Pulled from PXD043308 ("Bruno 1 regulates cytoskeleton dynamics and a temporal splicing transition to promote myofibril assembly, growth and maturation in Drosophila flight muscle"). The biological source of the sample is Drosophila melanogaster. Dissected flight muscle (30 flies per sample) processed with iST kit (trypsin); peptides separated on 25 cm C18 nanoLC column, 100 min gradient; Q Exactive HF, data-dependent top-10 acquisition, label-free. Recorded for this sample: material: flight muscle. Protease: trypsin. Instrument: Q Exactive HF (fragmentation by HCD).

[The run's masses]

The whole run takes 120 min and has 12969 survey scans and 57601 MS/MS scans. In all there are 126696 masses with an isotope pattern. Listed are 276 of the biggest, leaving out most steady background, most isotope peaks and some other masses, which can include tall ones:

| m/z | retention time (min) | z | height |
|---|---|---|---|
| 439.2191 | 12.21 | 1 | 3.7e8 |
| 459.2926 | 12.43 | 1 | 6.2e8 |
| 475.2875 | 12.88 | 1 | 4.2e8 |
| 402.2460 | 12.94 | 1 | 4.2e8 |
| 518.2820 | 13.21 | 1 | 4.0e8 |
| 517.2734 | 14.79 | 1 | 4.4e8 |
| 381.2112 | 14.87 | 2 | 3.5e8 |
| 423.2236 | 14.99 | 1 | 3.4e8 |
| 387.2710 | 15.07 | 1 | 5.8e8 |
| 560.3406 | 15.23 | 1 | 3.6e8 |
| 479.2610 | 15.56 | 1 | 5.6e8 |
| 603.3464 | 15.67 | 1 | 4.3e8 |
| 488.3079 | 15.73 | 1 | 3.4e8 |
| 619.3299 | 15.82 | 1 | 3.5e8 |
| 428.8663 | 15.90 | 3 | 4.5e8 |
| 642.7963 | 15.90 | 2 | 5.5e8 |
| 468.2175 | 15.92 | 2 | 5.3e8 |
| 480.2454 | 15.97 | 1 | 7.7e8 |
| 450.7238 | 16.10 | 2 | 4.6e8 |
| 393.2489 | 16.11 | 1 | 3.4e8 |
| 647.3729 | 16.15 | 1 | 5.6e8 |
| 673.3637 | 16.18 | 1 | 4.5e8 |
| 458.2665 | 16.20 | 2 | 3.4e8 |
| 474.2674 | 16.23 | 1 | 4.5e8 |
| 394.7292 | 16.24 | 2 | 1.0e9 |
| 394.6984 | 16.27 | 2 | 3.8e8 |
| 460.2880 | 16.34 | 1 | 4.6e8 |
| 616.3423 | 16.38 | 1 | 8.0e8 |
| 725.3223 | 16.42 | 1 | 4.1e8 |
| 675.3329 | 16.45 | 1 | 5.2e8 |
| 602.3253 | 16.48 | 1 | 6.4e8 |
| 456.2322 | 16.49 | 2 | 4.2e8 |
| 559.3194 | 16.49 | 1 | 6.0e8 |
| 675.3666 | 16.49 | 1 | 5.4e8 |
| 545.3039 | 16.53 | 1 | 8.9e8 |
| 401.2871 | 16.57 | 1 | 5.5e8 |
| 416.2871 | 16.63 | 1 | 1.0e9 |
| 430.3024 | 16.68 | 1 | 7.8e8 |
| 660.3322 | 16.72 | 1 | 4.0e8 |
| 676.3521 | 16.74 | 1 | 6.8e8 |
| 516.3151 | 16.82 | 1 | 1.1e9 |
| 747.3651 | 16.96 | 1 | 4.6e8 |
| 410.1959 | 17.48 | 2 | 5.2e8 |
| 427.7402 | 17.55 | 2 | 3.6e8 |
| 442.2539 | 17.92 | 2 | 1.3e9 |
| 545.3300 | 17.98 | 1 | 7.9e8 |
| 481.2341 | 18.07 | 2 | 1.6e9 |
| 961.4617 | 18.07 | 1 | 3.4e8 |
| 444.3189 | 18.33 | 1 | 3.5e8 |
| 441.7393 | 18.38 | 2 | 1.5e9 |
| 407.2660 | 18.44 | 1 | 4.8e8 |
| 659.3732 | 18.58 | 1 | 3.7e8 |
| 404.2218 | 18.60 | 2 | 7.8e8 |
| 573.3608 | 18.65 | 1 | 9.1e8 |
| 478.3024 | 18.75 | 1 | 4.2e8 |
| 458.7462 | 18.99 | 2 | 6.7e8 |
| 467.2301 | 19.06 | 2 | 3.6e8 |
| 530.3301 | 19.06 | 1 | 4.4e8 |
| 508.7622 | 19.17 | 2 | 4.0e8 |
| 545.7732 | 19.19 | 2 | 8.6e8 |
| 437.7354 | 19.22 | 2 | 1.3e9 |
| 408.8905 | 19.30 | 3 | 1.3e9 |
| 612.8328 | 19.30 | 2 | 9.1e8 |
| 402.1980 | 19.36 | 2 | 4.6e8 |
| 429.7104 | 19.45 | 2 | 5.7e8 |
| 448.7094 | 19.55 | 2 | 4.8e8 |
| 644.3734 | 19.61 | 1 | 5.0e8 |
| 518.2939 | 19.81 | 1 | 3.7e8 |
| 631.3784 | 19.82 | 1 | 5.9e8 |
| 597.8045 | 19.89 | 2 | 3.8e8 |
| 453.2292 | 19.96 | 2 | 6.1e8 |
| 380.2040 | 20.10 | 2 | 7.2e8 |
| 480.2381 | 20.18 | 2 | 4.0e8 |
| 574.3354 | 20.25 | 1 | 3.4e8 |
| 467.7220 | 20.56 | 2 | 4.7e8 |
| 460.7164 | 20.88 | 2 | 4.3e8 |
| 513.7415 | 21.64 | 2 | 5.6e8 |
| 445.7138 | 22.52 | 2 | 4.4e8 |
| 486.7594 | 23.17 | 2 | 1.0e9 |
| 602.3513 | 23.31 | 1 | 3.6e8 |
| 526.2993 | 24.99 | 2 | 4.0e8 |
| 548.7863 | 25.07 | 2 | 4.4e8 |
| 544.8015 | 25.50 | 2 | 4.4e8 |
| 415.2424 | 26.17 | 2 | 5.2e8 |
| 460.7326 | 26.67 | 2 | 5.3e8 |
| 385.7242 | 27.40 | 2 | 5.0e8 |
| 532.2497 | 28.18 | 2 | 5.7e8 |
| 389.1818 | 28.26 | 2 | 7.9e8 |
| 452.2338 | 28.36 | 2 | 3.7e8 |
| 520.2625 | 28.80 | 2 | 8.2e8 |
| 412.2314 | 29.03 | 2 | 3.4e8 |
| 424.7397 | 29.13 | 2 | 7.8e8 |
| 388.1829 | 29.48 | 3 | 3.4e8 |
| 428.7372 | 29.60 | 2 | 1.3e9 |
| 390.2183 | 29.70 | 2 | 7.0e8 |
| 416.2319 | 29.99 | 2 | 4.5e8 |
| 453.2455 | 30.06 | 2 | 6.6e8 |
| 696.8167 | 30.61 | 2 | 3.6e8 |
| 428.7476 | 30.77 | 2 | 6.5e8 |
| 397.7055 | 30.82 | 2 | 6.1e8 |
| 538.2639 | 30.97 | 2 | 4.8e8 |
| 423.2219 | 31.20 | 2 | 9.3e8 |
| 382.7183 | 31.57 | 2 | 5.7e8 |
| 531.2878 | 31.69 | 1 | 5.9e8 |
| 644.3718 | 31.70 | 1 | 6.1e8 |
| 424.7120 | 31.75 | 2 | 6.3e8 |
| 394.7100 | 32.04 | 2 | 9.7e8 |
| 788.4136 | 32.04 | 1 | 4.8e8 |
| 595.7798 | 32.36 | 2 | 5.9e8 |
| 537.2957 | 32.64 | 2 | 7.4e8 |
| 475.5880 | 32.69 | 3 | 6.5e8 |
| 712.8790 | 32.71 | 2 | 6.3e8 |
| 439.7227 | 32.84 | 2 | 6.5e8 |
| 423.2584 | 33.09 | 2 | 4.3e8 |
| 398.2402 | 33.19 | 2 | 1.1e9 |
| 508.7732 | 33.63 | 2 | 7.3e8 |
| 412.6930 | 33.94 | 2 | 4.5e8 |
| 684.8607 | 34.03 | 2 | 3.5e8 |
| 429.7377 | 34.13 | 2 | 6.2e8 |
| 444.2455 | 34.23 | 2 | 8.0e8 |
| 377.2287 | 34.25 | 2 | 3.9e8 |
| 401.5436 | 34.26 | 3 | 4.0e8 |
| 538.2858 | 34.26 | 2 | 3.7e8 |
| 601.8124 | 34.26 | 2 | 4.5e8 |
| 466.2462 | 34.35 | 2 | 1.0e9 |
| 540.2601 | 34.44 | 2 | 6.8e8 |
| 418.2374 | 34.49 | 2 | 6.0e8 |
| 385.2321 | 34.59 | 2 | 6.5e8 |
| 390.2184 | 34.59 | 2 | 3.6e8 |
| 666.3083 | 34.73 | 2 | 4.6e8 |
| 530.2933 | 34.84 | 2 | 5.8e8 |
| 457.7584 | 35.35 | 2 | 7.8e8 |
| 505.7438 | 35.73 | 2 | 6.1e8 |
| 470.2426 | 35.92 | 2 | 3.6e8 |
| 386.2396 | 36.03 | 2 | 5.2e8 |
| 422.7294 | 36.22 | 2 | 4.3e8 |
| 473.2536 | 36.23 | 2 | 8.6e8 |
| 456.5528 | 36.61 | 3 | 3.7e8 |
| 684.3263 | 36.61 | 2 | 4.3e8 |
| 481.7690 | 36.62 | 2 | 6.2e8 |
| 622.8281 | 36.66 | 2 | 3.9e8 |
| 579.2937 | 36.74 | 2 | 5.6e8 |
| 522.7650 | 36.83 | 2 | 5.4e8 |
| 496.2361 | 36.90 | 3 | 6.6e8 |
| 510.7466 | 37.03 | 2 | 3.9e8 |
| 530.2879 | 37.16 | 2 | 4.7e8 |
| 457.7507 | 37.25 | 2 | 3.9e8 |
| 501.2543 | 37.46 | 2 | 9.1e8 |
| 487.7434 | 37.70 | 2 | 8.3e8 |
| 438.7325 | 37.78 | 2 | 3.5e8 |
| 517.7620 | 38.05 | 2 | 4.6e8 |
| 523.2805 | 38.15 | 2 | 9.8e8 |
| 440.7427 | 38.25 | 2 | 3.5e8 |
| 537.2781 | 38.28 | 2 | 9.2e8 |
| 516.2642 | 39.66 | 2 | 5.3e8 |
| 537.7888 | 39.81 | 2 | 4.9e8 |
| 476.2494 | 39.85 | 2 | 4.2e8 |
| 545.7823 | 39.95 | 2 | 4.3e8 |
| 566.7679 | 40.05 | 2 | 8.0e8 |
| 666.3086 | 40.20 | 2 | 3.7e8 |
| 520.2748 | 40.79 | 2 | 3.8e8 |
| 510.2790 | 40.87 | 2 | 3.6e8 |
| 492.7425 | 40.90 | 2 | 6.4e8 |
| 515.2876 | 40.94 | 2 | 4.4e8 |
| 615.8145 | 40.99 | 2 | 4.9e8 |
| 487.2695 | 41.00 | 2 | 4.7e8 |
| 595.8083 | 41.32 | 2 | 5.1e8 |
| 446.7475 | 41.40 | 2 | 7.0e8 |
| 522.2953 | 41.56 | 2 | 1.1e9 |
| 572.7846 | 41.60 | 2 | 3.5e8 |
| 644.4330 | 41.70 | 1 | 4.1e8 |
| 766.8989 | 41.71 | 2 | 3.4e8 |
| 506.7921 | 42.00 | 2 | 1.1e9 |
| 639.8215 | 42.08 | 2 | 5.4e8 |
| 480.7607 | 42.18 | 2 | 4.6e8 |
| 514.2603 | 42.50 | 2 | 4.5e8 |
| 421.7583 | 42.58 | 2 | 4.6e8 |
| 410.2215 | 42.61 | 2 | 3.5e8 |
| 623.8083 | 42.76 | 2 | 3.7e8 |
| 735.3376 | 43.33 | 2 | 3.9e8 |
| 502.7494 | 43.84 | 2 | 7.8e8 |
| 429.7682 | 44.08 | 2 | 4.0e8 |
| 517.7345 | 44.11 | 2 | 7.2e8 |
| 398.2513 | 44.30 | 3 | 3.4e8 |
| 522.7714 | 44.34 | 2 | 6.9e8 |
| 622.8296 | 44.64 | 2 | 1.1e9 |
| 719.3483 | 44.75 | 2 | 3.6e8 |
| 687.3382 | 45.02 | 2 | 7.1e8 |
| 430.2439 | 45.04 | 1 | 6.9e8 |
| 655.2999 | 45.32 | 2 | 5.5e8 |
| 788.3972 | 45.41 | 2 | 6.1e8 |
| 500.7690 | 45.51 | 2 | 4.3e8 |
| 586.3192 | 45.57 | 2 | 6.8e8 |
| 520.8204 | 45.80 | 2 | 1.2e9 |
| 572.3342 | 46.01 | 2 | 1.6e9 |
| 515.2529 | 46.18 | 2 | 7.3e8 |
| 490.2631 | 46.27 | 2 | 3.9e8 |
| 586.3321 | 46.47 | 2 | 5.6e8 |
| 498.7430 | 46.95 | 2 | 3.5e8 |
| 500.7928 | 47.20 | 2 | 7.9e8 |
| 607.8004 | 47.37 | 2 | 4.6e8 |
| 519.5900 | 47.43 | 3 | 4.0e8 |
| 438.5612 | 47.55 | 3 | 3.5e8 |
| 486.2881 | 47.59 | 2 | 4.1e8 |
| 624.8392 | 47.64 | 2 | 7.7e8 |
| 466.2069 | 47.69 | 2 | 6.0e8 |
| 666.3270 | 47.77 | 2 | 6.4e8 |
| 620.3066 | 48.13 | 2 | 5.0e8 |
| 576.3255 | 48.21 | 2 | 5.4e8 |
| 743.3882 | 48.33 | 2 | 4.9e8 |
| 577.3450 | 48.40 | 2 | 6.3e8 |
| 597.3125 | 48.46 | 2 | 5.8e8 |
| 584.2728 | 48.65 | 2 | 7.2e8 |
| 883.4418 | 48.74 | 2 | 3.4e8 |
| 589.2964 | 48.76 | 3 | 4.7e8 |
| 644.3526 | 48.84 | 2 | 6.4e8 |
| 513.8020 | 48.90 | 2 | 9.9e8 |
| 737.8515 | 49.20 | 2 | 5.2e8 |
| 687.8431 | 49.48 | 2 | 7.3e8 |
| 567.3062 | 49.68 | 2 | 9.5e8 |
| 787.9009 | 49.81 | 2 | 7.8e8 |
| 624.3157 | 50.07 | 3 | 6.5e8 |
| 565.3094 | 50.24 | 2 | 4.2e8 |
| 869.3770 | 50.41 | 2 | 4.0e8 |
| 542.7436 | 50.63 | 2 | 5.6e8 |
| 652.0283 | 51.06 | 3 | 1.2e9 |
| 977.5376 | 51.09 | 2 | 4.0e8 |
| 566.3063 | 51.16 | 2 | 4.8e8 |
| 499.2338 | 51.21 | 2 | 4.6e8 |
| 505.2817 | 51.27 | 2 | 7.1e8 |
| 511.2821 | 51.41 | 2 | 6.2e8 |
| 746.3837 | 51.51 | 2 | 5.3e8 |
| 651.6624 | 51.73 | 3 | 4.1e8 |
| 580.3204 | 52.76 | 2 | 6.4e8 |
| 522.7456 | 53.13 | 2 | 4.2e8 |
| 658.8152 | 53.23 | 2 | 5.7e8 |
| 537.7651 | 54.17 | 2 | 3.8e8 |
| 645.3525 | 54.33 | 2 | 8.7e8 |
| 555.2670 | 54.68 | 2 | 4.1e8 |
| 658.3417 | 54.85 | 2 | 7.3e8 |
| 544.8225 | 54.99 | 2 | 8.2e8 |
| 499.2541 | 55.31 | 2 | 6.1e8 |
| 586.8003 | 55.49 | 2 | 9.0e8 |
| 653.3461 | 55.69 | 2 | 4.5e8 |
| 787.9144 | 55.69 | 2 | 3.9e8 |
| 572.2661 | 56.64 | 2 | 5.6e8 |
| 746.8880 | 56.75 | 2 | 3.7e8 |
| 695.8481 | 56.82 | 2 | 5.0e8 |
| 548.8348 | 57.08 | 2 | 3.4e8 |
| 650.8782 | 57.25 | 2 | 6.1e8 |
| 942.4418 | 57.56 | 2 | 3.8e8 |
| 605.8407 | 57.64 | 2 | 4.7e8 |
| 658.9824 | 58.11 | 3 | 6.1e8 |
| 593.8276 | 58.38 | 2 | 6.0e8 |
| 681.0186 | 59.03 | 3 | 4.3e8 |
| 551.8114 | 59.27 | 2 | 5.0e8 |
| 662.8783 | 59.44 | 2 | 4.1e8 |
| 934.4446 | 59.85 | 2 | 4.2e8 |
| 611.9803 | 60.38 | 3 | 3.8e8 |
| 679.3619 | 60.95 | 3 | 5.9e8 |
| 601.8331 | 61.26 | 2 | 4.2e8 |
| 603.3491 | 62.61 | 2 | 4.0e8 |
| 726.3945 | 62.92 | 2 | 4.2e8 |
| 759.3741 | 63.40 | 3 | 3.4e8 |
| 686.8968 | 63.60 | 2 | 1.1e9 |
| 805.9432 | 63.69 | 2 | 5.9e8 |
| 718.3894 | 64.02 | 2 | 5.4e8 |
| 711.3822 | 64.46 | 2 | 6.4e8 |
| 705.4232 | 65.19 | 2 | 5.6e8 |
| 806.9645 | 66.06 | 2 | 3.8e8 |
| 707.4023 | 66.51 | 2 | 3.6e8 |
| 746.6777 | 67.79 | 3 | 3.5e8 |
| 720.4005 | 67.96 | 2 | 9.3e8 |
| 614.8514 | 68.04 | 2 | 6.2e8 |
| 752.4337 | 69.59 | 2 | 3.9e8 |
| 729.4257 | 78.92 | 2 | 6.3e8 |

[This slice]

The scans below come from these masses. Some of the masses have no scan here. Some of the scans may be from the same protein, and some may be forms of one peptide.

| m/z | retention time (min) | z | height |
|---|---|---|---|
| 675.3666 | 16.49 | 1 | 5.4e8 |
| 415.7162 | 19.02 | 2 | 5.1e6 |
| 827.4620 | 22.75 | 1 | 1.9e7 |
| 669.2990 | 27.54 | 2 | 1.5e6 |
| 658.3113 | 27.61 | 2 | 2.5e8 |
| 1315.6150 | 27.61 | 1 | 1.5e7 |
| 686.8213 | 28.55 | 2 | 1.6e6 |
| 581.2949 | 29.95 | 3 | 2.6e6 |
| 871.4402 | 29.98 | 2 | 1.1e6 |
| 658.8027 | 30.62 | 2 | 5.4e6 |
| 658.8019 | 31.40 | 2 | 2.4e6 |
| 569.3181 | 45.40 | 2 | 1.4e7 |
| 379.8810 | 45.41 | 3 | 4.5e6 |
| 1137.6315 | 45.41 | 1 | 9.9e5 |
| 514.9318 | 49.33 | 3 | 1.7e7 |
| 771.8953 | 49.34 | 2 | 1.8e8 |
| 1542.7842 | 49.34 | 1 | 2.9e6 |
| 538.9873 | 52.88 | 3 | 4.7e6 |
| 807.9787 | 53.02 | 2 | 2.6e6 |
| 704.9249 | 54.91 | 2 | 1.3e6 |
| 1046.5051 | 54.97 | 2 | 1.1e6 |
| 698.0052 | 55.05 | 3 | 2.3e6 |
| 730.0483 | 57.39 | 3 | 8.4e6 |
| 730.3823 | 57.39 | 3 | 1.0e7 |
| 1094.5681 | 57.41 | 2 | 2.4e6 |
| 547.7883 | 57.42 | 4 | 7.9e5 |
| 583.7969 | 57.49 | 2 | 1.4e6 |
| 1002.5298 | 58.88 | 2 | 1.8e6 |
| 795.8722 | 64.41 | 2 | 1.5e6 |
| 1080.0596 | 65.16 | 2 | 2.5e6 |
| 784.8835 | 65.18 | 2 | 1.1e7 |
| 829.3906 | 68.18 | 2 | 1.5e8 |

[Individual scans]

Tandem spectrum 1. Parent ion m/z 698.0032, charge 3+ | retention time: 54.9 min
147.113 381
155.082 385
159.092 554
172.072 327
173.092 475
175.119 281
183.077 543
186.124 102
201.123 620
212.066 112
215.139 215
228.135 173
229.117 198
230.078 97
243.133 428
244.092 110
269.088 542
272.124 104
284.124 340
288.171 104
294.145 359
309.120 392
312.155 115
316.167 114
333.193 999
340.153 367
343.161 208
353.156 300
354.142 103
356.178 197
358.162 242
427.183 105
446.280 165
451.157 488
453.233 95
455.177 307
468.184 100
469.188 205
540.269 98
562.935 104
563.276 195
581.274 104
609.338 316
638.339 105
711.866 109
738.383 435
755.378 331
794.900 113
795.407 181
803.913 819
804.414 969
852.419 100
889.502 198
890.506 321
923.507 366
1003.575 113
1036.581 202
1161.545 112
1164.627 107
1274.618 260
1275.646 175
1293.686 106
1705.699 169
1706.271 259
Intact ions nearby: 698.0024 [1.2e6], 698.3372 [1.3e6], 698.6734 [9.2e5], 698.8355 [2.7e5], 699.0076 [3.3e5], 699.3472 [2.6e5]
Hits:
- EAGNNPSEEQLK[+57.0215]EYIWK 0.70
- EAGNNPSEEQLKE[+57.0215]YIWK 0.05
Source protein: Probable citrate synthase, mitochondrial (Cs1, Q9W401), if the peptide is right
Fragments explained for the leading candidate:
147.11 y1
159.09 immonium W
173.09 a2
183.08 b2-H2O
316.17 y2-NH3
333.19 y2
354.14 b4-H2O
446.28 y3
468.18 b5-H2O
609.34 y4
638.34 y9-H2O 2+
711.87 y10 2+
738.38 y5
755.38 y11 2+
794.90 y12-H2O 2+
795.41 y12-NH3 2+
803.91 y12 2+
804.41 y12 2+ 13C
852.42 y13-NH3 2+
923.51 y6
1036.58 y7
1164.63 y8
1293.69 y9

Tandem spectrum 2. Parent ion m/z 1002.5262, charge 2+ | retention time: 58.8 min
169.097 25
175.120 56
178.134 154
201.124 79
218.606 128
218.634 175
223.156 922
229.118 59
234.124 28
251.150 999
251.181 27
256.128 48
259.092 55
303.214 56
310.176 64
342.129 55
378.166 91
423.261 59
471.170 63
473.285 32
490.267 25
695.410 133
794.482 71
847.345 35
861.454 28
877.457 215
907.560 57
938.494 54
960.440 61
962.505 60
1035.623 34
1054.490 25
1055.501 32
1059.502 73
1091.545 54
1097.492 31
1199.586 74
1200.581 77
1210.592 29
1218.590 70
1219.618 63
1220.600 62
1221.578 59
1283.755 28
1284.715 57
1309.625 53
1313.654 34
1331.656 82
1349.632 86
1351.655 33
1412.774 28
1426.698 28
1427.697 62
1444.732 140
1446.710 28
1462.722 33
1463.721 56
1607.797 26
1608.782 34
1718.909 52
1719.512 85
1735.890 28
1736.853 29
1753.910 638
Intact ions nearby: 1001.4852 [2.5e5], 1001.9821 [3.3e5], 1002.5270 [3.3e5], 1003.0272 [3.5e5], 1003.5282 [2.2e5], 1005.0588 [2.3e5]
Hits:
- HLPEDETFQLVSK[+57.0215]IYK 0.75
Source protein: Probable citrate synthase, mitochondrial (Cs1, Q9W401), if the peptide is right
Peaks accounted for:
223.16 a2
251.15 b2
310.18 y2
342.13 PED internal
378.17 ETF internal
423.26 y3
471.17 PEDE internal
490.27 TFQL internal
695.41 y5
794.48 y6
877.46 y14 2+
907.56 y7
1035.62 y8
1097.49 b9
1210.59 b10
1283.76 y10
1309.63 b11
1412.77 y11
1735.89 y14-H2O
1736.85 y14-NH3
1753.91 y14

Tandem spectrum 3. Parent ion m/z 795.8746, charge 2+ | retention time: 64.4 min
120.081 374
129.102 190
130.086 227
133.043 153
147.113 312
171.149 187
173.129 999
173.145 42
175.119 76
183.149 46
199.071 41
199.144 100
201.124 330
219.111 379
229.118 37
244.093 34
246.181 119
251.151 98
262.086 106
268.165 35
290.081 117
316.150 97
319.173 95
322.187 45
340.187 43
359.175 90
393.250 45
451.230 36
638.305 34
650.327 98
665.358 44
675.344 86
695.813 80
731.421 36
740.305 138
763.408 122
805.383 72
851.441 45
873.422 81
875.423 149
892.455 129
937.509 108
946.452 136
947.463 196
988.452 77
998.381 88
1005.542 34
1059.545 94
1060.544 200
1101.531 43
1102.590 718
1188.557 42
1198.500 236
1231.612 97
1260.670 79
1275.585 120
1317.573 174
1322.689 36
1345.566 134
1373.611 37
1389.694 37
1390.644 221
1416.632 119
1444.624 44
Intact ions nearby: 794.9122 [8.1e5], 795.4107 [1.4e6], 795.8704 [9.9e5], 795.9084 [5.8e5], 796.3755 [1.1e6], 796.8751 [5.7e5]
Hits:
- SIDSSLDWSANFVK with a sodium ion in place of a proton (+21.982 Da); the site is not settled 0.90
Source protein: Probable citrate synthase, mitochondrial (Cs1, Q9W401)
Peaks accounted for:
120.08 immonium F
129.10 y1-H2O
130.09 y1-NH3
147.11 y1
173.13 a2
201.12 b2
229.12 ID internal
246.18 y2
316.15 b3
393.25 y3
638.31 y11 2+
665.36 y6
695.81 y12 2+
740.31 b7
851.44 y7
988.45 y8
1101.53 y9
1188.56 y10
1198.50 b11
1275.59 y11
1317.57 a12
1345.57 b12
1373.61 y12-NH3
1416.63 a13
1444.62 b13

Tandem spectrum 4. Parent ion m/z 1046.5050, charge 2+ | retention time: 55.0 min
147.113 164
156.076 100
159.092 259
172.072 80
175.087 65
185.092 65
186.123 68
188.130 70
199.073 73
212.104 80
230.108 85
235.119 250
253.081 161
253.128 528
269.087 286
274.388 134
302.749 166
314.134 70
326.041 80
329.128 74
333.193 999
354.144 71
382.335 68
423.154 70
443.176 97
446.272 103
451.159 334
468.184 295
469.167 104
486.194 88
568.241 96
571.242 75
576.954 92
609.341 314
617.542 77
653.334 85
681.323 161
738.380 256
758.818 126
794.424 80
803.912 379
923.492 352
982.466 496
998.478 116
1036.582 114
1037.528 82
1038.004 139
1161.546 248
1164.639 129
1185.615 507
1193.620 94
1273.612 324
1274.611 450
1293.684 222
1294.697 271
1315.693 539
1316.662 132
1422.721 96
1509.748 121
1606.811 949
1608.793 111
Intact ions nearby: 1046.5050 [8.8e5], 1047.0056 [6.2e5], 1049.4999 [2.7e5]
Hits:
- EAGNNPSEEQLK[+57.0215]EYIWK 0.90
Source protein: Probable citrate synthase, mitochondrial (Cs1, Q9W401)
Peaks accounted for:
147.11 y1
159.09 immonium W
172.07 GN internal
185.09 PS internal
212.10 NP internal
314.13 PSE internal
333.19 y2
354.14 b4-H2O
443.18 PSEE internal
446.27 y3
468.18 b5-H2O
469.17 b5-NH3
486.19 b5
609.34 y4
738.38 y5
803.91 y12 2+
923.49 y6
1036.58 y7
1038.00 precursor-NH3 2+
1164.64 y8
1293.68 y9
1294.70 y9 13C
1422.72 y10
1509.75 y11
1606.81 y12

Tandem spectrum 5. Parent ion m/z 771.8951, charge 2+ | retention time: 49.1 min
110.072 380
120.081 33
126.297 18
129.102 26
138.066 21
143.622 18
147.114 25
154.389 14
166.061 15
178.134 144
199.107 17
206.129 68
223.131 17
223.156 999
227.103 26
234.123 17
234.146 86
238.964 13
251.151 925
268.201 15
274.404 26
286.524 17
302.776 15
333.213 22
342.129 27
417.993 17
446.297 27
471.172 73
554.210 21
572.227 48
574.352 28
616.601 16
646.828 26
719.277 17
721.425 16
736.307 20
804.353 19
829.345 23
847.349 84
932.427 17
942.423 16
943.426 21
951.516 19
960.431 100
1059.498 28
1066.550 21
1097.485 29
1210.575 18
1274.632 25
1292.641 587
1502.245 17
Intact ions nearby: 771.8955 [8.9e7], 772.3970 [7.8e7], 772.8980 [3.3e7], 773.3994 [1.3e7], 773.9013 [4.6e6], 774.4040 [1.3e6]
Hits:
- HLPEDETFQLVSK 0.99
Source protein: Probable citrate synthase, mitochondrial (Cs1, Q9W401)
Peaks accounted for:
110.07 immonium H
120.08 immonium F
129.10 y1-H2O
147.11 y1
199.11 PE-CO internal
223.16 a2
227.10 PE internal
234.15 y2
251.15 b2
333.21 y3
342.13 PED internal
446.30 y4
471.17 PEDE internal
574.35 y5
646.83 y11 2+
721.43 y6
804.35 b7-H2O
951.52 y8
1066.55 y9
1097.49 b9
1210.58 b10
1274.63 y11-H2O
1292.64 y11

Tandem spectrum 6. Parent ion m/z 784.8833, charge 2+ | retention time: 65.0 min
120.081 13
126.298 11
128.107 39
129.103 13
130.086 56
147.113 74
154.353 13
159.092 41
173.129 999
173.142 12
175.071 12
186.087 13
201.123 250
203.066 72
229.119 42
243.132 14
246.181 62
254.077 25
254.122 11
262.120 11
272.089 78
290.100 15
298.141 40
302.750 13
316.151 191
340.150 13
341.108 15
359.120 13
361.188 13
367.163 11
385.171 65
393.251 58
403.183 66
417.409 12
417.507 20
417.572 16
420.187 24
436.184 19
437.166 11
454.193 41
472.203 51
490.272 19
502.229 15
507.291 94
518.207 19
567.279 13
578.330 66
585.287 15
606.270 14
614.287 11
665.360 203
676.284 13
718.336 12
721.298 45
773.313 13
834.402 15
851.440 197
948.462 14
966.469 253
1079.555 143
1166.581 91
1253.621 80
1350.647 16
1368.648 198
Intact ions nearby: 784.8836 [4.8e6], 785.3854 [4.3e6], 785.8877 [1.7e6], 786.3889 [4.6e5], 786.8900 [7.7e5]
Against scan 3, the neutral mass is about 21.98 Da lighter. The peaks in common include scan 3's b2, b3, y1, y2, y3, y6 and y7. Shifted by that mass: scan 3's y8 to 966.47, y9 to 1079.56, y10 to 1166.58, y11 to 1253.62.
Hits:
- SIDSSLDWSANFVK 0.99
Source protein: Probable citrate synthase, mitochondrial (Cs1, Q9W401)
Peaks accounted for:
120.08 immonium F
129.10 y1-H2O
130.09 y1-NH3
147.11 y1
159.09 immonium W
173.13 a2
175.07 SS internal
186.09 AN internal
201.12 b2
203.07 DS internal
229.12 ID internal
246.18 y2
262.12 NF internal
272.09 DSS-H2O internal
290.10 DSS internal
298.14 b3-H2O
316.15 b3
361.19 NFV internal
385.17 b4-H2O
393.25 y3
403.18 b4
420.19 SANF internal
472.20 b5-H2O
490.27 y4-NH3
502.23 SLDW internal
507.29 y4
578.33 y5
585.29 b6-H2O
665.36 y6
851.44 y7
948.46 y8-H2O
966.47 y8
1079.56 y9
1166.58 y10
1253.62 y11
1350.65 y12-H2O
1368.65 y12

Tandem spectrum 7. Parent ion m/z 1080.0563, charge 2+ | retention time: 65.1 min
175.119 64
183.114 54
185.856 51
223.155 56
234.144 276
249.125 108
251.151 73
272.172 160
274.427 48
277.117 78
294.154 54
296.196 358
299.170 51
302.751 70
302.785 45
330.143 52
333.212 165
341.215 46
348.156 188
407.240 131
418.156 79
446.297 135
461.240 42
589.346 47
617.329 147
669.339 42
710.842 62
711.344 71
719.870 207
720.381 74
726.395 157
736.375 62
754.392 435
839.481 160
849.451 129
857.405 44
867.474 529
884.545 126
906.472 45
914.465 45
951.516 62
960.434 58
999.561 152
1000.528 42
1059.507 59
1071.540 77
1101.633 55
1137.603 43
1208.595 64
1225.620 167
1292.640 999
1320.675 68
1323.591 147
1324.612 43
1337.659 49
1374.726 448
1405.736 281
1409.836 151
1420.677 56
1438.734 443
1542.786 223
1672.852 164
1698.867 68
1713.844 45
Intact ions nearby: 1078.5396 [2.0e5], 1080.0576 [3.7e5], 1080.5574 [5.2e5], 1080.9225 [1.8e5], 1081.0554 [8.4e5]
Against scan 5, the neutral mass is about 616.32 Da heavier. Recurring here: scan 5's y2, y3, y4, y8 and y11. Shifted by that mass: that scan's b2 to 867.47 (b7 here), b9 to 1713.84 (b14 here).
Hits:
- EFALK[+27.9949]HLPEDETFQLVSK 0.90
Source protein: Probable citrate synthase, mitochondrial (Cs1, Q9W401)
Peaks accounted for:
223.16 HL-CO internal
234.14 y2
249.13 a2
251.15 HL internal
277.12 b2
294.15 K[+27.9949]H internal
330.14 b3-H2O
333.21 y3
348.16 b3
407.24 LK[+27.9949]H internal
446.30 y4
461.24 b4
617.33 b5
710.84 b12-H2O 2+
711.34 b12-NH3 2+
726.40 a6
736.38 b6-H2O
754.39 b6
839.48 a7
849.45 b7-H2O
857.41 b14 2+
867.47 b7
906.47 y15 2+
951.52 y8
1071.54 precursor-NH3 2+
1208.60 b10
1292.64 y11
1337.66 b11
1405.74 y12
1420.68 b12-H2O
1542.79 y13
1698.87 y14
1713.84 b14

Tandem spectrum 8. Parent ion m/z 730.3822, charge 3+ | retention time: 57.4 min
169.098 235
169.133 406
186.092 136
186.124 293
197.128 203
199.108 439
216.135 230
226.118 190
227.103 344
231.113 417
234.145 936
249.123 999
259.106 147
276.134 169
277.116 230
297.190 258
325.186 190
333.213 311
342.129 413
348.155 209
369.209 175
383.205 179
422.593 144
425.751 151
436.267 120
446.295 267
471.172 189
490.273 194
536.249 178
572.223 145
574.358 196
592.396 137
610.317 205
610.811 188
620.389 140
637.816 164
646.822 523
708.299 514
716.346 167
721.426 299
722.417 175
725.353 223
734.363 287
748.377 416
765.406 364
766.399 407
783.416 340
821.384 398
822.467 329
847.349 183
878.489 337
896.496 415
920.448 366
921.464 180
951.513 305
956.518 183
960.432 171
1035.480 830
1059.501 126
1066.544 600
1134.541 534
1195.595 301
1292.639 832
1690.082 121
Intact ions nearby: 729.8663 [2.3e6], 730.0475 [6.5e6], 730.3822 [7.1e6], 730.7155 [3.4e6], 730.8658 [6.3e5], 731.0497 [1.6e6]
Hits:
- EFALK[+58.0055]HLPEDETFQLVSK 0.40
Source protein: Probable citrate synthase, mitochondrial (Cs1, Q9W401), if the peptide is right
Peaks accounted for:
199.11 PE-CO internal
216.14 y2-H2O
227.10 PE internal
234.15 y2
249.12 a2
259.11 b2-H2O
276.13 FQ internal
277.12 b2
333.21 y3
342.13 PED internal
348.16 b3
446.30 y4
471.17 PEDE internal
572.22 PEDET internal
574.36 y5
637.82 y11-H2O 2+
646.82 y11 2+
721.43 y6
766.40 b6-H2O
822.47 y7
920.45 b15-NH3 2+
951.51 y8
1066.54 y9
1195.60 y10
1292.64 y11

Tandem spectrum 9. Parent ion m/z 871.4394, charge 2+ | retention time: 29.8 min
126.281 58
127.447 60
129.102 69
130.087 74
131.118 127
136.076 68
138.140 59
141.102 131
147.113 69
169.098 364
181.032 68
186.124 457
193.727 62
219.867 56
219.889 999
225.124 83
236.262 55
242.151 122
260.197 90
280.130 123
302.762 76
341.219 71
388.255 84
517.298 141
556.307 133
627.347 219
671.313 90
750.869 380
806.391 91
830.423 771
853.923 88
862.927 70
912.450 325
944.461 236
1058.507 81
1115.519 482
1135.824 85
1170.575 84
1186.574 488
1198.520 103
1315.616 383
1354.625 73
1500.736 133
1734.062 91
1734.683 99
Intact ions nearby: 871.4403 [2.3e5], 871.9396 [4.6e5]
Hits:
- LQK[+57.0215]EAGNNPSEEQLK 0.90
Source protein: Probable citrate synthase, mitochondrial (Cs1, Q9W401)
Peaks accounted for:
129.10 y1-H2O
130.09 y1-NH3
147.11 y1
225.12 b2-NH3
242.15 b2
260.20 y2
388.26 y3
517.30 y4
556.31 b4
627.35 b5
750.87 y13 2+
806.39 y14-NH3 2+
830.42 y7
862.93 precursor-NH3 2+
912.45 b8
944.46 y8
1058.51 y9
1115.52 y10
1186.57 y11
1315.62 y12
1354.63 b12
1500.74 y13

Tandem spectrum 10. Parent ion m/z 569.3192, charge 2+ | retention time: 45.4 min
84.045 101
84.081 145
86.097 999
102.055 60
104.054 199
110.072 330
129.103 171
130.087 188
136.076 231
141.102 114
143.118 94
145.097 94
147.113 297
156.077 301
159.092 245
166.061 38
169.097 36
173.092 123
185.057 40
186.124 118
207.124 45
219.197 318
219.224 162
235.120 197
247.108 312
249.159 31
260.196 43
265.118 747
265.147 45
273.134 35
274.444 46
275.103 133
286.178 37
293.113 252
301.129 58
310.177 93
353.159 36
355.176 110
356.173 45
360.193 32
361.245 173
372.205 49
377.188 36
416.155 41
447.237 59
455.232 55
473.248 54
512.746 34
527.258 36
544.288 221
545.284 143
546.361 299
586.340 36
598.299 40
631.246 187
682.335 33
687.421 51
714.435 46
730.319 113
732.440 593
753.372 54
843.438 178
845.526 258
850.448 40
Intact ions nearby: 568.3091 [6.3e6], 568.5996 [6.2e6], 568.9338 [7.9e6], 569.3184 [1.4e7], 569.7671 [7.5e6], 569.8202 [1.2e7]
Hits:
- EYIWK[+57.0215]TLK 0.90
Source protein: Probable citrate synthase, mitochondrial (Cs1, Q9W401)
Peaks accounted for:
84.05 immonium E-H2O
84.08 immonium K-NH3
86.10 immonium L/I
102.06 a1
129.10 y1-H2O
130.09 y1-NH3
136.08 immonium Y
147.11 y1
159.09 immonium W
260.20 y2
265.12 a2
275.10 b2-H2O
293.11 b2
361.25 y3
372.21 WK[+57.0215] internal
473.25 WK[+57.0215]T internal
546.36 y4
714.44 y5-H2O
732.44 y5
845.53 y6

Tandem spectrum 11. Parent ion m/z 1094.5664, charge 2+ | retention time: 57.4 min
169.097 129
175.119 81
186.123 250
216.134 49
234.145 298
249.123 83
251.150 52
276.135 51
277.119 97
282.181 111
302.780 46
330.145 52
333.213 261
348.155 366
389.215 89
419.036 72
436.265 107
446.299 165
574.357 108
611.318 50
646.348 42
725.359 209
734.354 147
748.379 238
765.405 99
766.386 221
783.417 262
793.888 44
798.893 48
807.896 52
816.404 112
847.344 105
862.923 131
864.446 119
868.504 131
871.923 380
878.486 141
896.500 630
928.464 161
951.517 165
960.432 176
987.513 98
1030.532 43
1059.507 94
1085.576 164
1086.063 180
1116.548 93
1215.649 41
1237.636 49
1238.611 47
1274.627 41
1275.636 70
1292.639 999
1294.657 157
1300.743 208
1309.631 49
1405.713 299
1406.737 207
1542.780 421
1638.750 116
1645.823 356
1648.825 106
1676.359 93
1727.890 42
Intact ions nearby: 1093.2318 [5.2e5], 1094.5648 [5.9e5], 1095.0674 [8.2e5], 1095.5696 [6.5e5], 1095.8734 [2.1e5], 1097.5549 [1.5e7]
Against scan 7, this peptide measures about 29.02 Da heavier. The peaks in common include that scan's b3, y2, y3, y4, y8, y11, y12 and y13. Moved by the same mass, divided by the ion's charge: that scan's b5 to 646.35, b6 to 783.42, b7 to 896.50, b10 to 1237.64, b14 2+ to 871.92.
Hits:
- EFALK[+57.0215]HLPEDETFQLVSK 0.90
Source protein: Probable citrate synthase, mitochondrial (Cs1, Q9W401)
Peaks accounted for:
216.13 y2-H2O
234.15 y2
249.12 a2
251.15 HL internal
276.14 FQ internal
277.12 b2
330.15 b3-H2O
333.21 y3
348.16 b3
436.27 LK[+57.0215]H internal
446.30 y4
574.36 y5
646.35 b5
725.36 b12-H2O 2+
734.35 b12 2+
765.41 b6-H2O
766.39 b6-NH3
783.42 b6
798.89 b13-H2O 2+
807.90 b13 2+
862.92 b14-H2O 2+
864.45 y14 2+
868.50 a7
871.92 b14 2+
878.49 b7-H2O
896.50 b7
928.46 b15 2+
951.52 y8
1085.58 precursor-H2O 2+
1086.06 precursor-NH3 2+
1237.64 b10
1274.63 y11-H2O
1292.64 y11
1405.71 y12
1542.78 y13
1727.89 y14

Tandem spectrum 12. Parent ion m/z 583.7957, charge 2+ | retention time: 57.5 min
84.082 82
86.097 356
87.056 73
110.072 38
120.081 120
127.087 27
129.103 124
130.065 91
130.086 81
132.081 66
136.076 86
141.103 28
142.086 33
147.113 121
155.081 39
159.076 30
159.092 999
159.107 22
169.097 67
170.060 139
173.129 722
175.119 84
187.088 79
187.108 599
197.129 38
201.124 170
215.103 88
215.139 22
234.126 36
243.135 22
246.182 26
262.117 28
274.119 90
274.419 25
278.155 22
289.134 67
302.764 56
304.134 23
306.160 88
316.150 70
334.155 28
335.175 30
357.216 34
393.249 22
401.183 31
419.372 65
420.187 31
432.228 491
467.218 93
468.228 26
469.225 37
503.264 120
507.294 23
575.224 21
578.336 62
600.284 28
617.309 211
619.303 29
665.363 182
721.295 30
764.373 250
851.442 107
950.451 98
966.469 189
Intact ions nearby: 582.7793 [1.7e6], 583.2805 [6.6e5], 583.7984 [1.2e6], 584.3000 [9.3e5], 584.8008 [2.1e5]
Against scan 6, the neutral mass is about 402.18 Da lighter. The peaks in common include scan 6's y1, y2, y3, y4, y5, y6, y7 and y8.
Hits:
- SLDWSANFVK 0.99
Source protein: Probable citrate synthase, mitochondrial (Cs1, Q9W401)
Peaks accounted for:
84.08 immonium K-NH3
86.10 immonium L/I
87.06 immonium N
120.08 immonium F
129.10 y1-H2O
130.09 y1-NH3
147.11 y1
159.08 SA internal
159.09 immonium W
173.13 a2
201.12 b2
234.13 NF-CO internal
246.18 y2
262.12 NF internal
274.12 WS internal
316.15 b3
393.25 y3
420.19 SANF internal
432.23 ANFV internal
507.29 y4
578.34 y5
665.36 y6
851.44 y7
966.47 y8

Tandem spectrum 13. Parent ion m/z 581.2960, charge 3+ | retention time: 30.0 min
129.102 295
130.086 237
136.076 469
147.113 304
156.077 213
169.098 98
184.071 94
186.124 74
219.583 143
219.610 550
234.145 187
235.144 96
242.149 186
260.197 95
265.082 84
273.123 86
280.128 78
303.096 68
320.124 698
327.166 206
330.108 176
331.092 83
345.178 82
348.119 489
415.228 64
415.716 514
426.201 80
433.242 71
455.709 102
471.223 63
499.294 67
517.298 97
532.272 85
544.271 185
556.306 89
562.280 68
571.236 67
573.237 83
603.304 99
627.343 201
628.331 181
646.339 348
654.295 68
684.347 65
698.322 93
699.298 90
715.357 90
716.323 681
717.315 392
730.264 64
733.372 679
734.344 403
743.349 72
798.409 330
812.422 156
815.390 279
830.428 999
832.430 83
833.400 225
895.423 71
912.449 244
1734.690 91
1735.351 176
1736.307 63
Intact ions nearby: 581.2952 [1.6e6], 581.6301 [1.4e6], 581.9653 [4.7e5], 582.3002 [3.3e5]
Same neutral mass as scan 9, in a different charge state and at about the same time. Recurring here: that scan's b2, b4, b5, b8, y1, y2, y4 and y7.
Hits:
- LQK[+57.0215]EAGNNPSEEQLK 0.65
- LQKE[+57.0215]AGNNPSEEQLK 0.10
Source protein: Probable citrate synthase, mitochondrial (Cs1, Q9W401), if the peptide is right
Fragments explained for the leading candidate:
129.10 y1-H2O
130.09 y1-NH3
147.11 y1
242.15 b2
260.20 y2
415.72 y7 2+
517.30 y4
556.31 b4
571.24 PSEEQ internal
627.34 b5
628.33 y5-H2O
646.34 y5
715.36 y6-H2O
733.37 y6
798.41 b7
830.43 y7
895.42 b8-NH3
912.45 b8

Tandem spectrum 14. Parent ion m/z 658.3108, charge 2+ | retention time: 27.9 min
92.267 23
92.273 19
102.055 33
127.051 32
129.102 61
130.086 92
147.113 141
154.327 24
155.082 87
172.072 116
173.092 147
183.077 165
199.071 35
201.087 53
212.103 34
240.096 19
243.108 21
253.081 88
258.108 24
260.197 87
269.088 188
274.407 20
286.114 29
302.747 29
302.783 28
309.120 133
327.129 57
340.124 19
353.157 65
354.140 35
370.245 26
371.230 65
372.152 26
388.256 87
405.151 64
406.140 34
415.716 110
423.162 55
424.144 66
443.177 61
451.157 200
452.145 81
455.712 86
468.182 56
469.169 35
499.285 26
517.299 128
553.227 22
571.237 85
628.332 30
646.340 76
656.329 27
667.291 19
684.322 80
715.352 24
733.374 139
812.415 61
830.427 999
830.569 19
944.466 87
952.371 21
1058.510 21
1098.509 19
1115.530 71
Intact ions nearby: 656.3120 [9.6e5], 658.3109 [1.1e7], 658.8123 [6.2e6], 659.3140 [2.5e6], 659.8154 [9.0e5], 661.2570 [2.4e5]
Relative to scan 9, this peptide measures about 426.26 Da lighter. Recurring here: that scan's y1, y2, y3, y4, y7, y8, y9 and y10. Shifted by that mass: scan 9's b5 to 201.09 (b2 here).
Hits:
- EAGNNPSEEQLK 0.99
Source protein: Probable citrate synthase, mitochondrial (Cs1, Q9W401)
Peaks accounted for:
102.06 a1
129.10 y1-H2O
130.09 y1-NH3
147.11 y1
172.07 GN internal
173.09 a2
183.08 b2-H2O
201.09 b2
212.10 NP internal
240.10 b3-H2O
243.11 AGN internal
258.11 b3
260.20 y2
286.11 GNN internal
354.14 b4-H2O
370.25 y3-H2O
371.23 y3-NH3
372.15 b4
388.26 y3
415.72 y7 2+
443.18 PSEE internal
468.18 b5-H2O
469.17 b5-NH3
499.29 y4-H2O
517.30 y4
571.24 PSEEQ internal
628.33 y5-H2O
646.34 y5
684.32 PSEEQL internal
733.37 y6
812.42 y7-H2O
830.43 y7
944.47 y8
1058.51 y9
1098.51 y10-NH3
1115.53 y10

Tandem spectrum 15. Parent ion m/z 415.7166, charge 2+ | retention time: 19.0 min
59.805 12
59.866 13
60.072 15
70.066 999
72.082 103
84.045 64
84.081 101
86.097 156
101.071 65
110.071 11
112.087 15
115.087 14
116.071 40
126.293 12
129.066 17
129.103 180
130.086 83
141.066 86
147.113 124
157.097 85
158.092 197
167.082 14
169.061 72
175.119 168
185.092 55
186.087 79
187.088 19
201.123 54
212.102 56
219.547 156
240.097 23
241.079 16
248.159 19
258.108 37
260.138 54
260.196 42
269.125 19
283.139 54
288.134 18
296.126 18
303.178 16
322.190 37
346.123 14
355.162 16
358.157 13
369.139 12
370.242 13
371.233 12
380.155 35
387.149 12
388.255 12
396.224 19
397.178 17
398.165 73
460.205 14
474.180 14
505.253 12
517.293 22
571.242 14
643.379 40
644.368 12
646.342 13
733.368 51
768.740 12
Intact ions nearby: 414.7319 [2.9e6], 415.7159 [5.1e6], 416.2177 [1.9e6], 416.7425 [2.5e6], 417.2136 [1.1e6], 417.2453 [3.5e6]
Relative to scan 14, this peptide measures about 485.19 Da lighter. Recurring here: that scan's y1, y2, y3, y4, y5 and y6.
Hits:
- PSEEQLK 0.95
Source protein: Probable citrate synthase, mitochondrial (Cs1, Q9W401)
Peaks accounted for:
70.07 immonium P
84.05 immonium E-H2O
84.08 immonium K-NH3
86.10 immonium L/I
101.07 immonium Q
129.10 y1-H2O
130.09 y1-NH3
147.11 y1
157.10 a2
167.08 b2-H2O
185.09 b2
240.10 EQ-H2O internal
258.11 EQ internal
260.20 y2
296.13 b3-H2O
346.12 SEE internal
369.14 EEQ-H2O internal
370.24 y3-H2O
371.23 y3-NH3
387.15 EEQ internal
388.26 y3
474.18 SEEQ internal
517.29 y4
571.24 b5
646.34 y5
733.37 y6

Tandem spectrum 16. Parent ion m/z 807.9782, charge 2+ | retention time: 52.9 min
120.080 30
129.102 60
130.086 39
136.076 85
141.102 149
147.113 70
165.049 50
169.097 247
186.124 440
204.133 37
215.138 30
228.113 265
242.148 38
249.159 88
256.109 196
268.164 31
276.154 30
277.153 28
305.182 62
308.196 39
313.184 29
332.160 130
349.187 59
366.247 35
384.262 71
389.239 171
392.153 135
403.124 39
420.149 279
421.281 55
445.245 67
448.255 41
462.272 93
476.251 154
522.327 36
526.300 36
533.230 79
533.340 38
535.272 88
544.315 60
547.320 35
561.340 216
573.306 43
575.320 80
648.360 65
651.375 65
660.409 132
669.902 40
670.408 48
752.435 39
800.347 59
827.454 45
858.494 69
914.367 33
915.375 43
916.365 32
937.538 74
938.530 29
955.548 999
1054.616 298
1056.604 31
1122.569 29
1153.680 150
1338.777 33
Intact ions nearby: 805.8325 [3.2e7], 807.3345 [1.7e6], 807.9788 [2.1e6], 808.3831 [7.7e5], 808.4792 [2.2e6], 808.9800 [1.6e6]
Hits:
- IYK[+57.0215]VVPPILTETGK 0.90
Source protein: Probable citrate synthase, mitochondrial (Cs1, Q9W401)
Peaks accounted for:
129.10 y1-H2O
130.09 y1-NH3
136.08 immonium Y
147.11 y1
186.12 y2-H2O
204.13 y2
215.14 LT internal
249.16 a2
277.15 b2
305.18 y3
308.20 PPI internal
349.19 YK[+57.0215] internal
384.26 K[+57.0215]VV internal
421.28 PPIL internal
445.25 b3-NH3
448.26 YK[+57.0215]V internal
462.27 b3
522.33 PPILT internal
535.27 y5
544.32 b4-NH3
561.34 b4
648.36 y6
651.38 PPILTE internal
660.41 b5
669.90 y12 2+
670.41 y12 2+ 13C
858.49 y8
937.54 y9-H2O
955.55 y9
1054.62 y10
1153.68 y11

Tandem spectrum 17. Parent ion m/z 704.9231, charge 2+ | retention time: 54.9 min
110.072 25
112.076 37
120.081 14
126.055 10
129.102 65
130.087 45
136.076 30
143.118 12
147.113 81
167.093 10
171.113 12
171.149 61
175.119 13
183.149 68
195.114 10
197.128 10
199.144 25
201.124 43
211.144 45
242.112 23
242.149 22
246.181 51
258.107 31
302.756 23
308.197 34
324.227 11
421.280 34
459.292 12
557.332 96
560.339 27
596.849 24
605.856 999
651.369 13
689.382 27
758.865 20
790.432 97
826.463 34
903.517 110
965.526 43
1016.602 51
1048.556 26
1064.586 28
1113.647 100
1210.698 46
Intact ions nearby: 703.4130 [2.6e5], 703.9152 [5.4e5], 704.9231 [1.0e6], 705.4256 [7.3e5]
Hits:
- VVPPILTETGK[+27.9949]VK 0.90
Source protein: Probable citrate synthase, mitochondrial (Cs1, Q9W401)
Peaks accounted for:
129.10 y1-H2O
130.09 y1-NH3
147.11 y1
171.15 a2
183.15 PI-CO internal
195.11 PP internal
197.13 VP internal
199.14 b2
211.14 PI internal
246.18 y2
308.20 PPI internal
324.23 PIL internal
421.28 PPIL internal
459.29 y4
557.33 y10 2+
560.34 y5
596.85 y11-H2O 2+
605.86 y11 2+
651.37 PPILTE internal
689.38 y6
790.43 y7
903.52 y8
1016.60 y9
1113.65 y10
1210.70 y11

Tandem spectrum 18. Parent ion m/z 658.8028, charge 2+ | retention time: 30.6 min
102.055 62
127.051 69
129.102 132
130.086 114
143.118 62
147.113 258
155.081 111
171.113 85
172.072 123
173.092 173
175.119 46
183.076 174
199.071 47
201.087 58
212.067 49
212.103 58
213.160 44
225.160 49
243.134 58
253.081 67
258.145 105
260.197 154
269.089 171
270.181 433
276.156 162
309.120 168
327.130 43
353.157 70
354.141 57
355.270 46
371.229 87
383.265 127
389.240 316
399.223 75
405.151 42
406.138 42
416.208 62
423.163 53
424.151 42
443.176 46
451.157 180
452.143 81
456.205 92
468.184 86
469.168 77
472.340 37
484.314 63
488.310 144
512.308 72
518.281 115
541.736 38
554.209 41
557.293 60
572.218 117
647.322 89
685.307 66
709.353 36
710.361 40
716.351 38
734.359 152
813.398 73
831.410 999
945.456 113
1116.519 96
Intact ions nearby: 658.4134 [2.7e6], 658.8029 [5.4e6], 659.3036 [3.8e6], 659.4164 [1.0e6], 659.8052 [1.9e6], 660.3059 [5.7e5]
Relative to scan 14, the neutral mass is about 0.98 Da heavier. Shared peaks include that scan's b2, y1 and y2. Moved by the same mass: that scan's y3 to 389.24, y4 to 518.28, y5 to 647.32, y6 to 734.36, y7 to 831.41.
Hits:
- EAGNNPSEEQ[+0.9840]LK 0.99
Source protein: Probable citrate synthase, mitochondrial (Cs1, Q9W401)
Peaks accounted for:
102.06 a1
129.10 y1-H2O
130.09 y1-NH3
147.11 y1
172.07 GN internal
173.09 a2
183.08 b2-H2O
201.09 b2
212.10 NP internal
243.13 Q[+0.9840]L internal
260.20 y2
354.14 b4-H2O
371.23 y3-H2O
389.24 y3
416.21 y7 2+
443.18 PSEE internal
468.18 b5-H2O
469.17 b5-NH3
518.28 y4
572.22 PSEEQ[+0.9840] internal
647.32 y5
685.31 PSEEQ[+0.9840]L internal
716.35 y6-H2O
734.36 y6
813.40 y7-H2O
831.41 y7
945.46 y8
1116.52 y10

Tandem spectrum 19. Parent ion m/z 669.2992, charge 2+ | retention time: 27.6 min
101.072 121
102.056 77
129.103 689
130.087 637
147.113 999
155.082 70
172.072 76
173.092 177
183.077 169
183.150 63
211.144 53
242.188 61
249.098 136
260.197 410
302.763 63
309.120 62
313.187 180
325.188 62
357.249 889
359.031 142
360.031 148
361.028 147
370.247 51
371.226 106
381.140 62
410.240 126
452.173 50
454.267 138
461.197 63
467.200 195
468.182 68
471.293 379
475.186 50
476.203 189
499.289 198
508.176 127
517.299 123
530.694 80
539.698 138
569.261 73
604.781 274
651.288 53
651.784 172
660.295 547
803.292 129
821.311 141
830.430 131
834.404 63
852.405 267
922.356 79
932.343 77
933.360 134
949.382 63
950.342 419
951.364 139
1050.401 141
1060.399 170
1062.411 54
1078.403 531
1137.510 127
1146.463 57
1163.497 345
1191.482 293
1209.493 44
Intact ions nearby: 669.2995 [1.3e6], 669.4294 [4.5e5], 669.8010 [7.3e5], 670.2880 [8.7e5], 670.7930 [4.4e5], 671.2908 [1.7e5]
Against scan 14, this peptide measures about 21.98 Da heavier. The peaks in common include scan 14's y1, y2 and y4. Shifted by that mass: scan 14's y7 to 852.41, y10 to 1137.51.
Hits:
- EAGNNPSEEQLK with a sodium ion in place of a proton (+21.982 Da) (unlocalised) 0.90
Source protein: Probable citrate synthase, mitochondrial (Cs1, Q9W401)
Peaks accounted for:
101.07 immonium Q
102.06 a1
129.10 y1-H2O
130.09 y1-NH3
147.11 y1
172.07 GN internal
173.09 a2
183.08 b2-H2O
242.19 y2-H2O
260.20 y2
370.25 y3-H2O
371.23 y3-NH3
468.18 b5-H2O
499.29 y4-H2O
517.30 y4
569.26 y10 2+
604.78 y11 2+
651.29 y5-NH3
660.30 precursor-H2O 2+
803.29 b8-H2O
821.31 b8
834.40 y7-H2O
852.41 y7
922.36 a9
932.34 b9-H2O
950.34 b9
1060.40 b10-H2O
1078.40 b10
1137.51 y10
1163.50 a11
1191.48 b11

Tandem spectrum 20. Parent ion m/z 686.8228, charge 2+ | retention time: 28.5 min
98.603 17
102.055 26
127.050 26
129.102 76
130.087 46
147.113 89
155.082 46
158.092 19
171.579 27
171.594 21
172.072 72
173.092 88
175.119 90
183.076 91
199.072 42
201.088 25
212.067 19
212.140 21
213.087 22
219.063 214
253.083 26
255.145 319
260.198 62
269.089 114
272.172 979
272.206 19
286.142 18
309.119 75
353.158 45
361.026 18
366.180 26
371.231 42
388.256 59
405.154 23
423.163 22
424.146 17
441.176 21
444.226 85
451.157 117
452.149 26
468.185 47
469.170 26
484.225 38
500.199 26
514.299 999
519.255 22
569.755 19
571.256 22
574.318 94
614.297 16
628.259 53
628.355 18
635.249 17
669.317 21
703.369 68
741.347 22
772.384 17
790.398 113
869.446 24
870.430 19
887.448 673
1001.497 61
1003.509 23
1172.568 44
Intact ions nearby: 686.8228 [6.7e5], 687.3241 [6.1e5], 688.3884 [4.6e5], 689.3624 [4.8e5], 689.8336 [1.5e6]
Compared with scan 14, the neutral mass is about 57.02 Da heavier. Shared peaks include that scan's b2, y1, y2 and y3. Moved by the same mass, divided by the ion's charge: scan 14's y4 to 574.32, y5 to 703.37, y6 to 790.40, y7 to 887.45, y7 2+ to 444.23.
Hits:
- EAGNNPSEE[+57.0215]QLK 0.70
Source protein: Probable citrate synthase, mitochondrial (Cs1, Q9W401), if the peptide is right
Peaks accounted for:
102.06 a1
129.10 y1-H2O
130.09 y1-NH3
147.11 y1
173.09 a2
183.08 b2-H2O
201.09 b2
260.20 y2
371.23 y3-NH3
388.26 y3
444.23 y7 2+
468.19 b5-H2O
469.17 b5-NH3
500.20 PSEE[+57.0215] internal
574.32 y4
628.26 PSEE[+57.0215]Q internal
703.37 y5
741.35 PSEE[+57.0215]QL internal
772.38 y6-H2O
790.40 y6
869.45 y7-H2O
870.43 y7-NH3
887.45 y7
1001.50 y8
1172.57 y10

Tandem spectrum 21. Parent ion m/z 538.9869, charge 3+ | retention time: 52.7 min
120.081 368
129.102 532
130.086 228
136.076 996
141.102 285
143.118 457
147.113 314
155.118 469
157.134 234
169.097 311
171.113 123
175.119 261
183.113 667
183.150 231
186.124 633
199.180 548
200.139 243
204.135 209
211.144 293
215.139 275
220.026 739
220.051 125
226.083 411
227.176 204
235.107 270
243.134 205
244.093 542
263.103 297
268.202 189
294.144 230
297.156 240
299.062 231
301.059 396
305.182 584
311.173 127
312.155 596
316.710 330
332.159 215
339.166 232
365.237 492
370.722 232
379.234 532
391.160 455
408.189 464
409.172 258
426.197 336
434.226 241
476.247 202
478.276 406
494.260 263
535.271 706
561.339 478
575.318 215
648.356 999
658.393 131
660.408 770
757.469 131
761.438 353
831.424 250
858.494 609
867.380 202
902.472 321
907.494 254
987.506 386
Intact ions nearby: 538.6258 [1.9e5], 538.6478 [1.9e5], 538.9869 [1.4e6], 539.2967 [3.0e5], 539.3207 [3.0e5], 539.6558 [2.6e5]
Hits:
- IYK[+57.0215]VVPPILTETGK 0.50
- [+57.0215]-IYKVVPPILTETGK 0.40
Source protein: Probable citrate synthase, mitochondrial (Cs1, Q9W401)
Fragments explained for the leading candidate:
129.10 y1-H2O
130.09 y1-NH3
136.08 immonium Y
147.11 y1
186.12 y2-H2O
204.14 y2
305.18 y3
370.72 b6-NH3 2+
379.23 b6 2+
434.23 y4
478.28 y9 2+
535.27 y5
561.34 b4
648.36 y6
660.41 b5
757.47 b6
761.44 y7
858.49 y8

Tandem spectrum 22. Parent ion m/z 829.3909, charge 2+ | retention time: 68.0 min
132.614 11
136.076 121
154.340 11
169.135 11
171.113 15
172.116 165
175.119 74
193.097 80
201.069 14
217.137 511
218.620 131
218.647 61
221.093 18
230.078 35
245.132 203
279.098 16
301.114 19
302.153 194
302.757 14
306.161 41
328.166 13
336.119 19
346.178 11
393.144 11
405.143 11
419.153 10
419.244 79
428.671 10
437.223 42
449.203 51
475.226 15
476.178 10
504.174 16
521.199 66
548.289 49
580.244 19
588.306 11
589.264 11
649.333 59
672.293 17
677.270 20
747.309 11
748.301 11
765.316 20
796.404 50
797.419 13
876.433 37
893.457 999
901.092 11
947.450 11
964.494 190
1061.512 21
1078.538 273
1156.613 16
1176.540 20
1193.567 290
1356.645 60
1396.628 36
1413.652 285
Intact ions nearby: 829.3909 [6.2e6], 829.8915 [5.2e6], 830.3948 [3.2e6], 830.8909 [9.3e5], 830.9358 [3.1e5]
Hits:
- MLGYDNAPFTELMR 0.99
Source protein: Probable citrate synthase, mitochondrial (Cs1, Q9W401)
Peaks accounted for:
136.08 immonium Y
171.11 LG internal
175.12 y1
193.10 GY-CO internal
217.14 a2
221.09 GY internal
230.08 DN internal
245.13 b2
279.10 YD internal
301.11 DNA internal
302.15 b3
306.16 y2
328.17 PFT-H2O internal
336.12 GYD internal
346.18 PFT internal
393.14 YDN internal
419.24 y3
449.20 LGYD internal
475.23 TELM internal
548.29 y4
580.24 b5
588.31 PFTEL internal
649.33 y5
747.31 b7-H2O
748.30 b7-NH3
796.40 y6
876.43 y7-NH3
893.46 y7
964.49 y8
1061.51 y9-NH3
1078.54 y9
1176.54 y10-NH3
1193.57 y10
1396.63 y12-NH3
1413.65 y12

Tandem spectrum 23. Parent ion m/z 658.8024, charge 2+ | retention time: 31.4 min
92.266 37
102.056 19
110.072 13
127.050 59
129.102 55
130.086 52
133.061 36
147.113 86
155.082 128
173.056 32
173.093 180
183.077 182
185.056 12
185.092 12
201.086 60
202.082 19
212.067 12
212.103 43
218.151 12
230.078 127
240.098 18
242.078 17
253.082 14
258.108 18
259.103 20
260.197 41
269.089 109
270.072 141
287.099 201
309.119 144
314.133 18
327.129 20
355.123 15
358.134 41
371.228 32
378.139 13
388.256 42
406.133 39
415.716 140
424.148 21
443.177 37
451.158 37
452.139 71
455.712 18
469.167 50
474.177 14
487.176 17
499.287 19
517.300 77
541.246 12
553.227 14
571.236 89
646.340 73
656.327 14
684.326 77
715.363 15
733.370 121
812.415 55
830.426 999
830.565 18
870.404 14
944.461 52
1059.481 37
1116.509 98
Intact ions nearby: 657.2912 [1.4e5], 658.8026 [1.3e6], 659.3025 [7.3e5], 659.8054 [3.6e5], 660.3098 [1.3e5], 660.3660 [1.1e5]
The same precursor as scan 18. A modification may sit on another residue here, which would move the fragments between the two sites. The peaks in common include scan 18's b2, y1, y2 and y10.
Hits:
- EAGN[+0.9840]NPSEEQLK 0.98
Source protein: Probable citrate synthase, mitochondrial (Cs1, Q9W401)
Peaks accounted for:
102.06 a1
129.10 y1-H2O
130.09 y1-NH3
147.11 y1
173.06 GN[+0.9840] internal
173.09 a2
183.08 b2-H2O
185.09 PS internal
201.09 b2
202.08 N[+0.9840]N-CO internal
212.10 NP internal
230.08 N[+0.9840]N internal
240.10 b3-H2O
258.11 b3
260.20 y2
287.10 GN[+0.9840]N internal
314.13 PSE internal
327.13 N[+0.9840]NP internal
355.12 b4-H2O
358.13 AGN[+0.9840]N internal
371.23 y3-NH3
388.26 y3
415.72 y7 2+
443.18 PSEE internal
469.17 b5-H2O
487.18 b5
499.29 y4-H2O
517.30 y4
571.24 PSEEQ internal
646.34 y5
715.36 y6-H2O
733.37 y6
812.42 y7-H2O
830.43 y7
944.46 y8
1059.48 y9
1116.51 y10

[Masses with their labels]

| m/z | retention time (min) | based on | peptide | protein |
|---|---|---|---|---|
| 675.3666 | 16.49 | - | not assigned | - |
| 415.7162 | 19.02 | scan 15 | PSEEQLK | Cs1 |
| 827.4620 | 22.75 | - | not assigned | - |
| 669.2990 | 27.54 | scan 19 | EAGNNPSEEQLK + a sodium ion in place of a proton (+21.982 Da) (site open) | Cs1 |
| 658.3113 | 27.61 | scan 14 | EAGNNPSEEQLK | Cs1 |
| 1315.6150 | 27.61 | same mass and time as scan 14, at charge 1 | EAGNNPSEEQLK | Cs1 |
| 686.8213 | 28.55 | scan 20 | EAGNNPSEE[+57.0215]QLK (uncertain) | Cs1, if the peptide is right |
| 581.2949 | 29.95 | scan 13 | LQK[+57.0215]EAGNNPSEEQLK (uncertain) | Cs1, if the peptide is right |
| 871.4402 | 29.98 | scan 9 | LQK[+57.0215]EAGNNPSEEQLK | Cs1 |
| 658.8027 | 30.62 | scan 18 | EAGNNPSEEQ[+0.9840]LK | Cs1 |
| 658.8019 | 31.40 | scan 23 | EAGN[+0.9840]NPSEEQLK | Cs1 |
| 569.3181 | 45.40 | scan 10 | EYIWK[+57.0215]TLK | Cs1 |
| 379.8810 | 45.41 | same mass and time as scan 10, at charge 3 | EYIWK[+57.0215]TLK | Cs1 |
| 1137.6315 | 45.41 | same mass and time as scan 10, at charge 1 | EYIWK[+57.0215]TLK | Cs1 |
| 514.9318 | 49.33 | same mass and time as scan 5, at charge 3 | HLPEDETFQLVSK | Cs1 |
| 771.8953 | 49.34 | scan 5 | HLPEDETFQLVSK | Cs1 |
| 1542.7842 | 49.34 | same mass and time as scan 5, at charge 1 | HLPEDETFQLVSK | Cs1 |
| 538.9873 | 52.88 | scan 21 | IYK[+57.0215]VVPPILTETGK (site uncertain) | Cs1 |
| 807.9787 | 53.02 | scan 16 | IYK[+57.0215]VVPPILTETGK | Cs1 |
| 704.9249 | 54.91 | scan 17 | VVPPILTETGK[+27.9949]VK | Cs1 |
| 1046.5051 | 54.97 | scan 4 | EAGNNPSEEQLK[+57.0215]EYIWK | Cs1 |
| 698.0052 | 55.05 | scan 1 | EAGNNPSEEQLK[+57.0215]EYIWK (uncertain) | Cs1, if the peptide is right |
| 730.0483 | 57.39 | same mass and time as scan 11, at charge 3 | EFALK[+57.0215]HLPEDETFQLVSK | Cs1 |
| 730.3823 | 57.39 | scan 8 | EFALK[+58.0055]HLPEDETFQLVSK (only a guess) | Cs1, if the peptide is right |
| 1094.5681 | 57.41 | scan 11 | EFALK[+57.0215]HLPEDETFQLVSK | Cs1 |
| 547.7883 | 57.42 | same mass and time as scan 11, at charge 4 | EFALK[+57.0215]HLPEDETFQLVSK | Cs1 |
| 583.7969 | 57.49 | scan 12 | SLDWSANFVK | Cs1 |
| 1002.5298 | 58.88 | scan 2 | HLPEDETFQLVSK[+57.0215]IYK (uncertain) | Cs1, if the peptide is right |
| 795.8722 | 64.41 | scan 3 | SIDSSLDWSANFVK and a sodium ion in place of a proton (+21.982 Da), position not fixed by the fragments | Cs1 |
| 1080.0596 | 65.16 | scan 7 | EFALK[+27.9949]HLPEDETFQLVSK | Cs1 |
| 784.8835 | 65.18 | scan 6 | SIDSSLDWSANFVK | Cs1 |
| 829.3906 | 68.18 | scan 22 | MLGYDNAPFTELMR | Cs1 |

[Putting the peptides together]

- Scans 3, 4, 5, 6, 7, 9, 10, 11, 12, 14, 15, 16, 17, 18, 19, 21, 22 and 23: 12 peptides of Probable citrate synthase, mitochondrial (Cs1, Q9W401). These scans cover residues 230-257, 316-338 and 363-396 of its 464 residues. Scans 1, 2, 8, 13 and 20 may belong here too.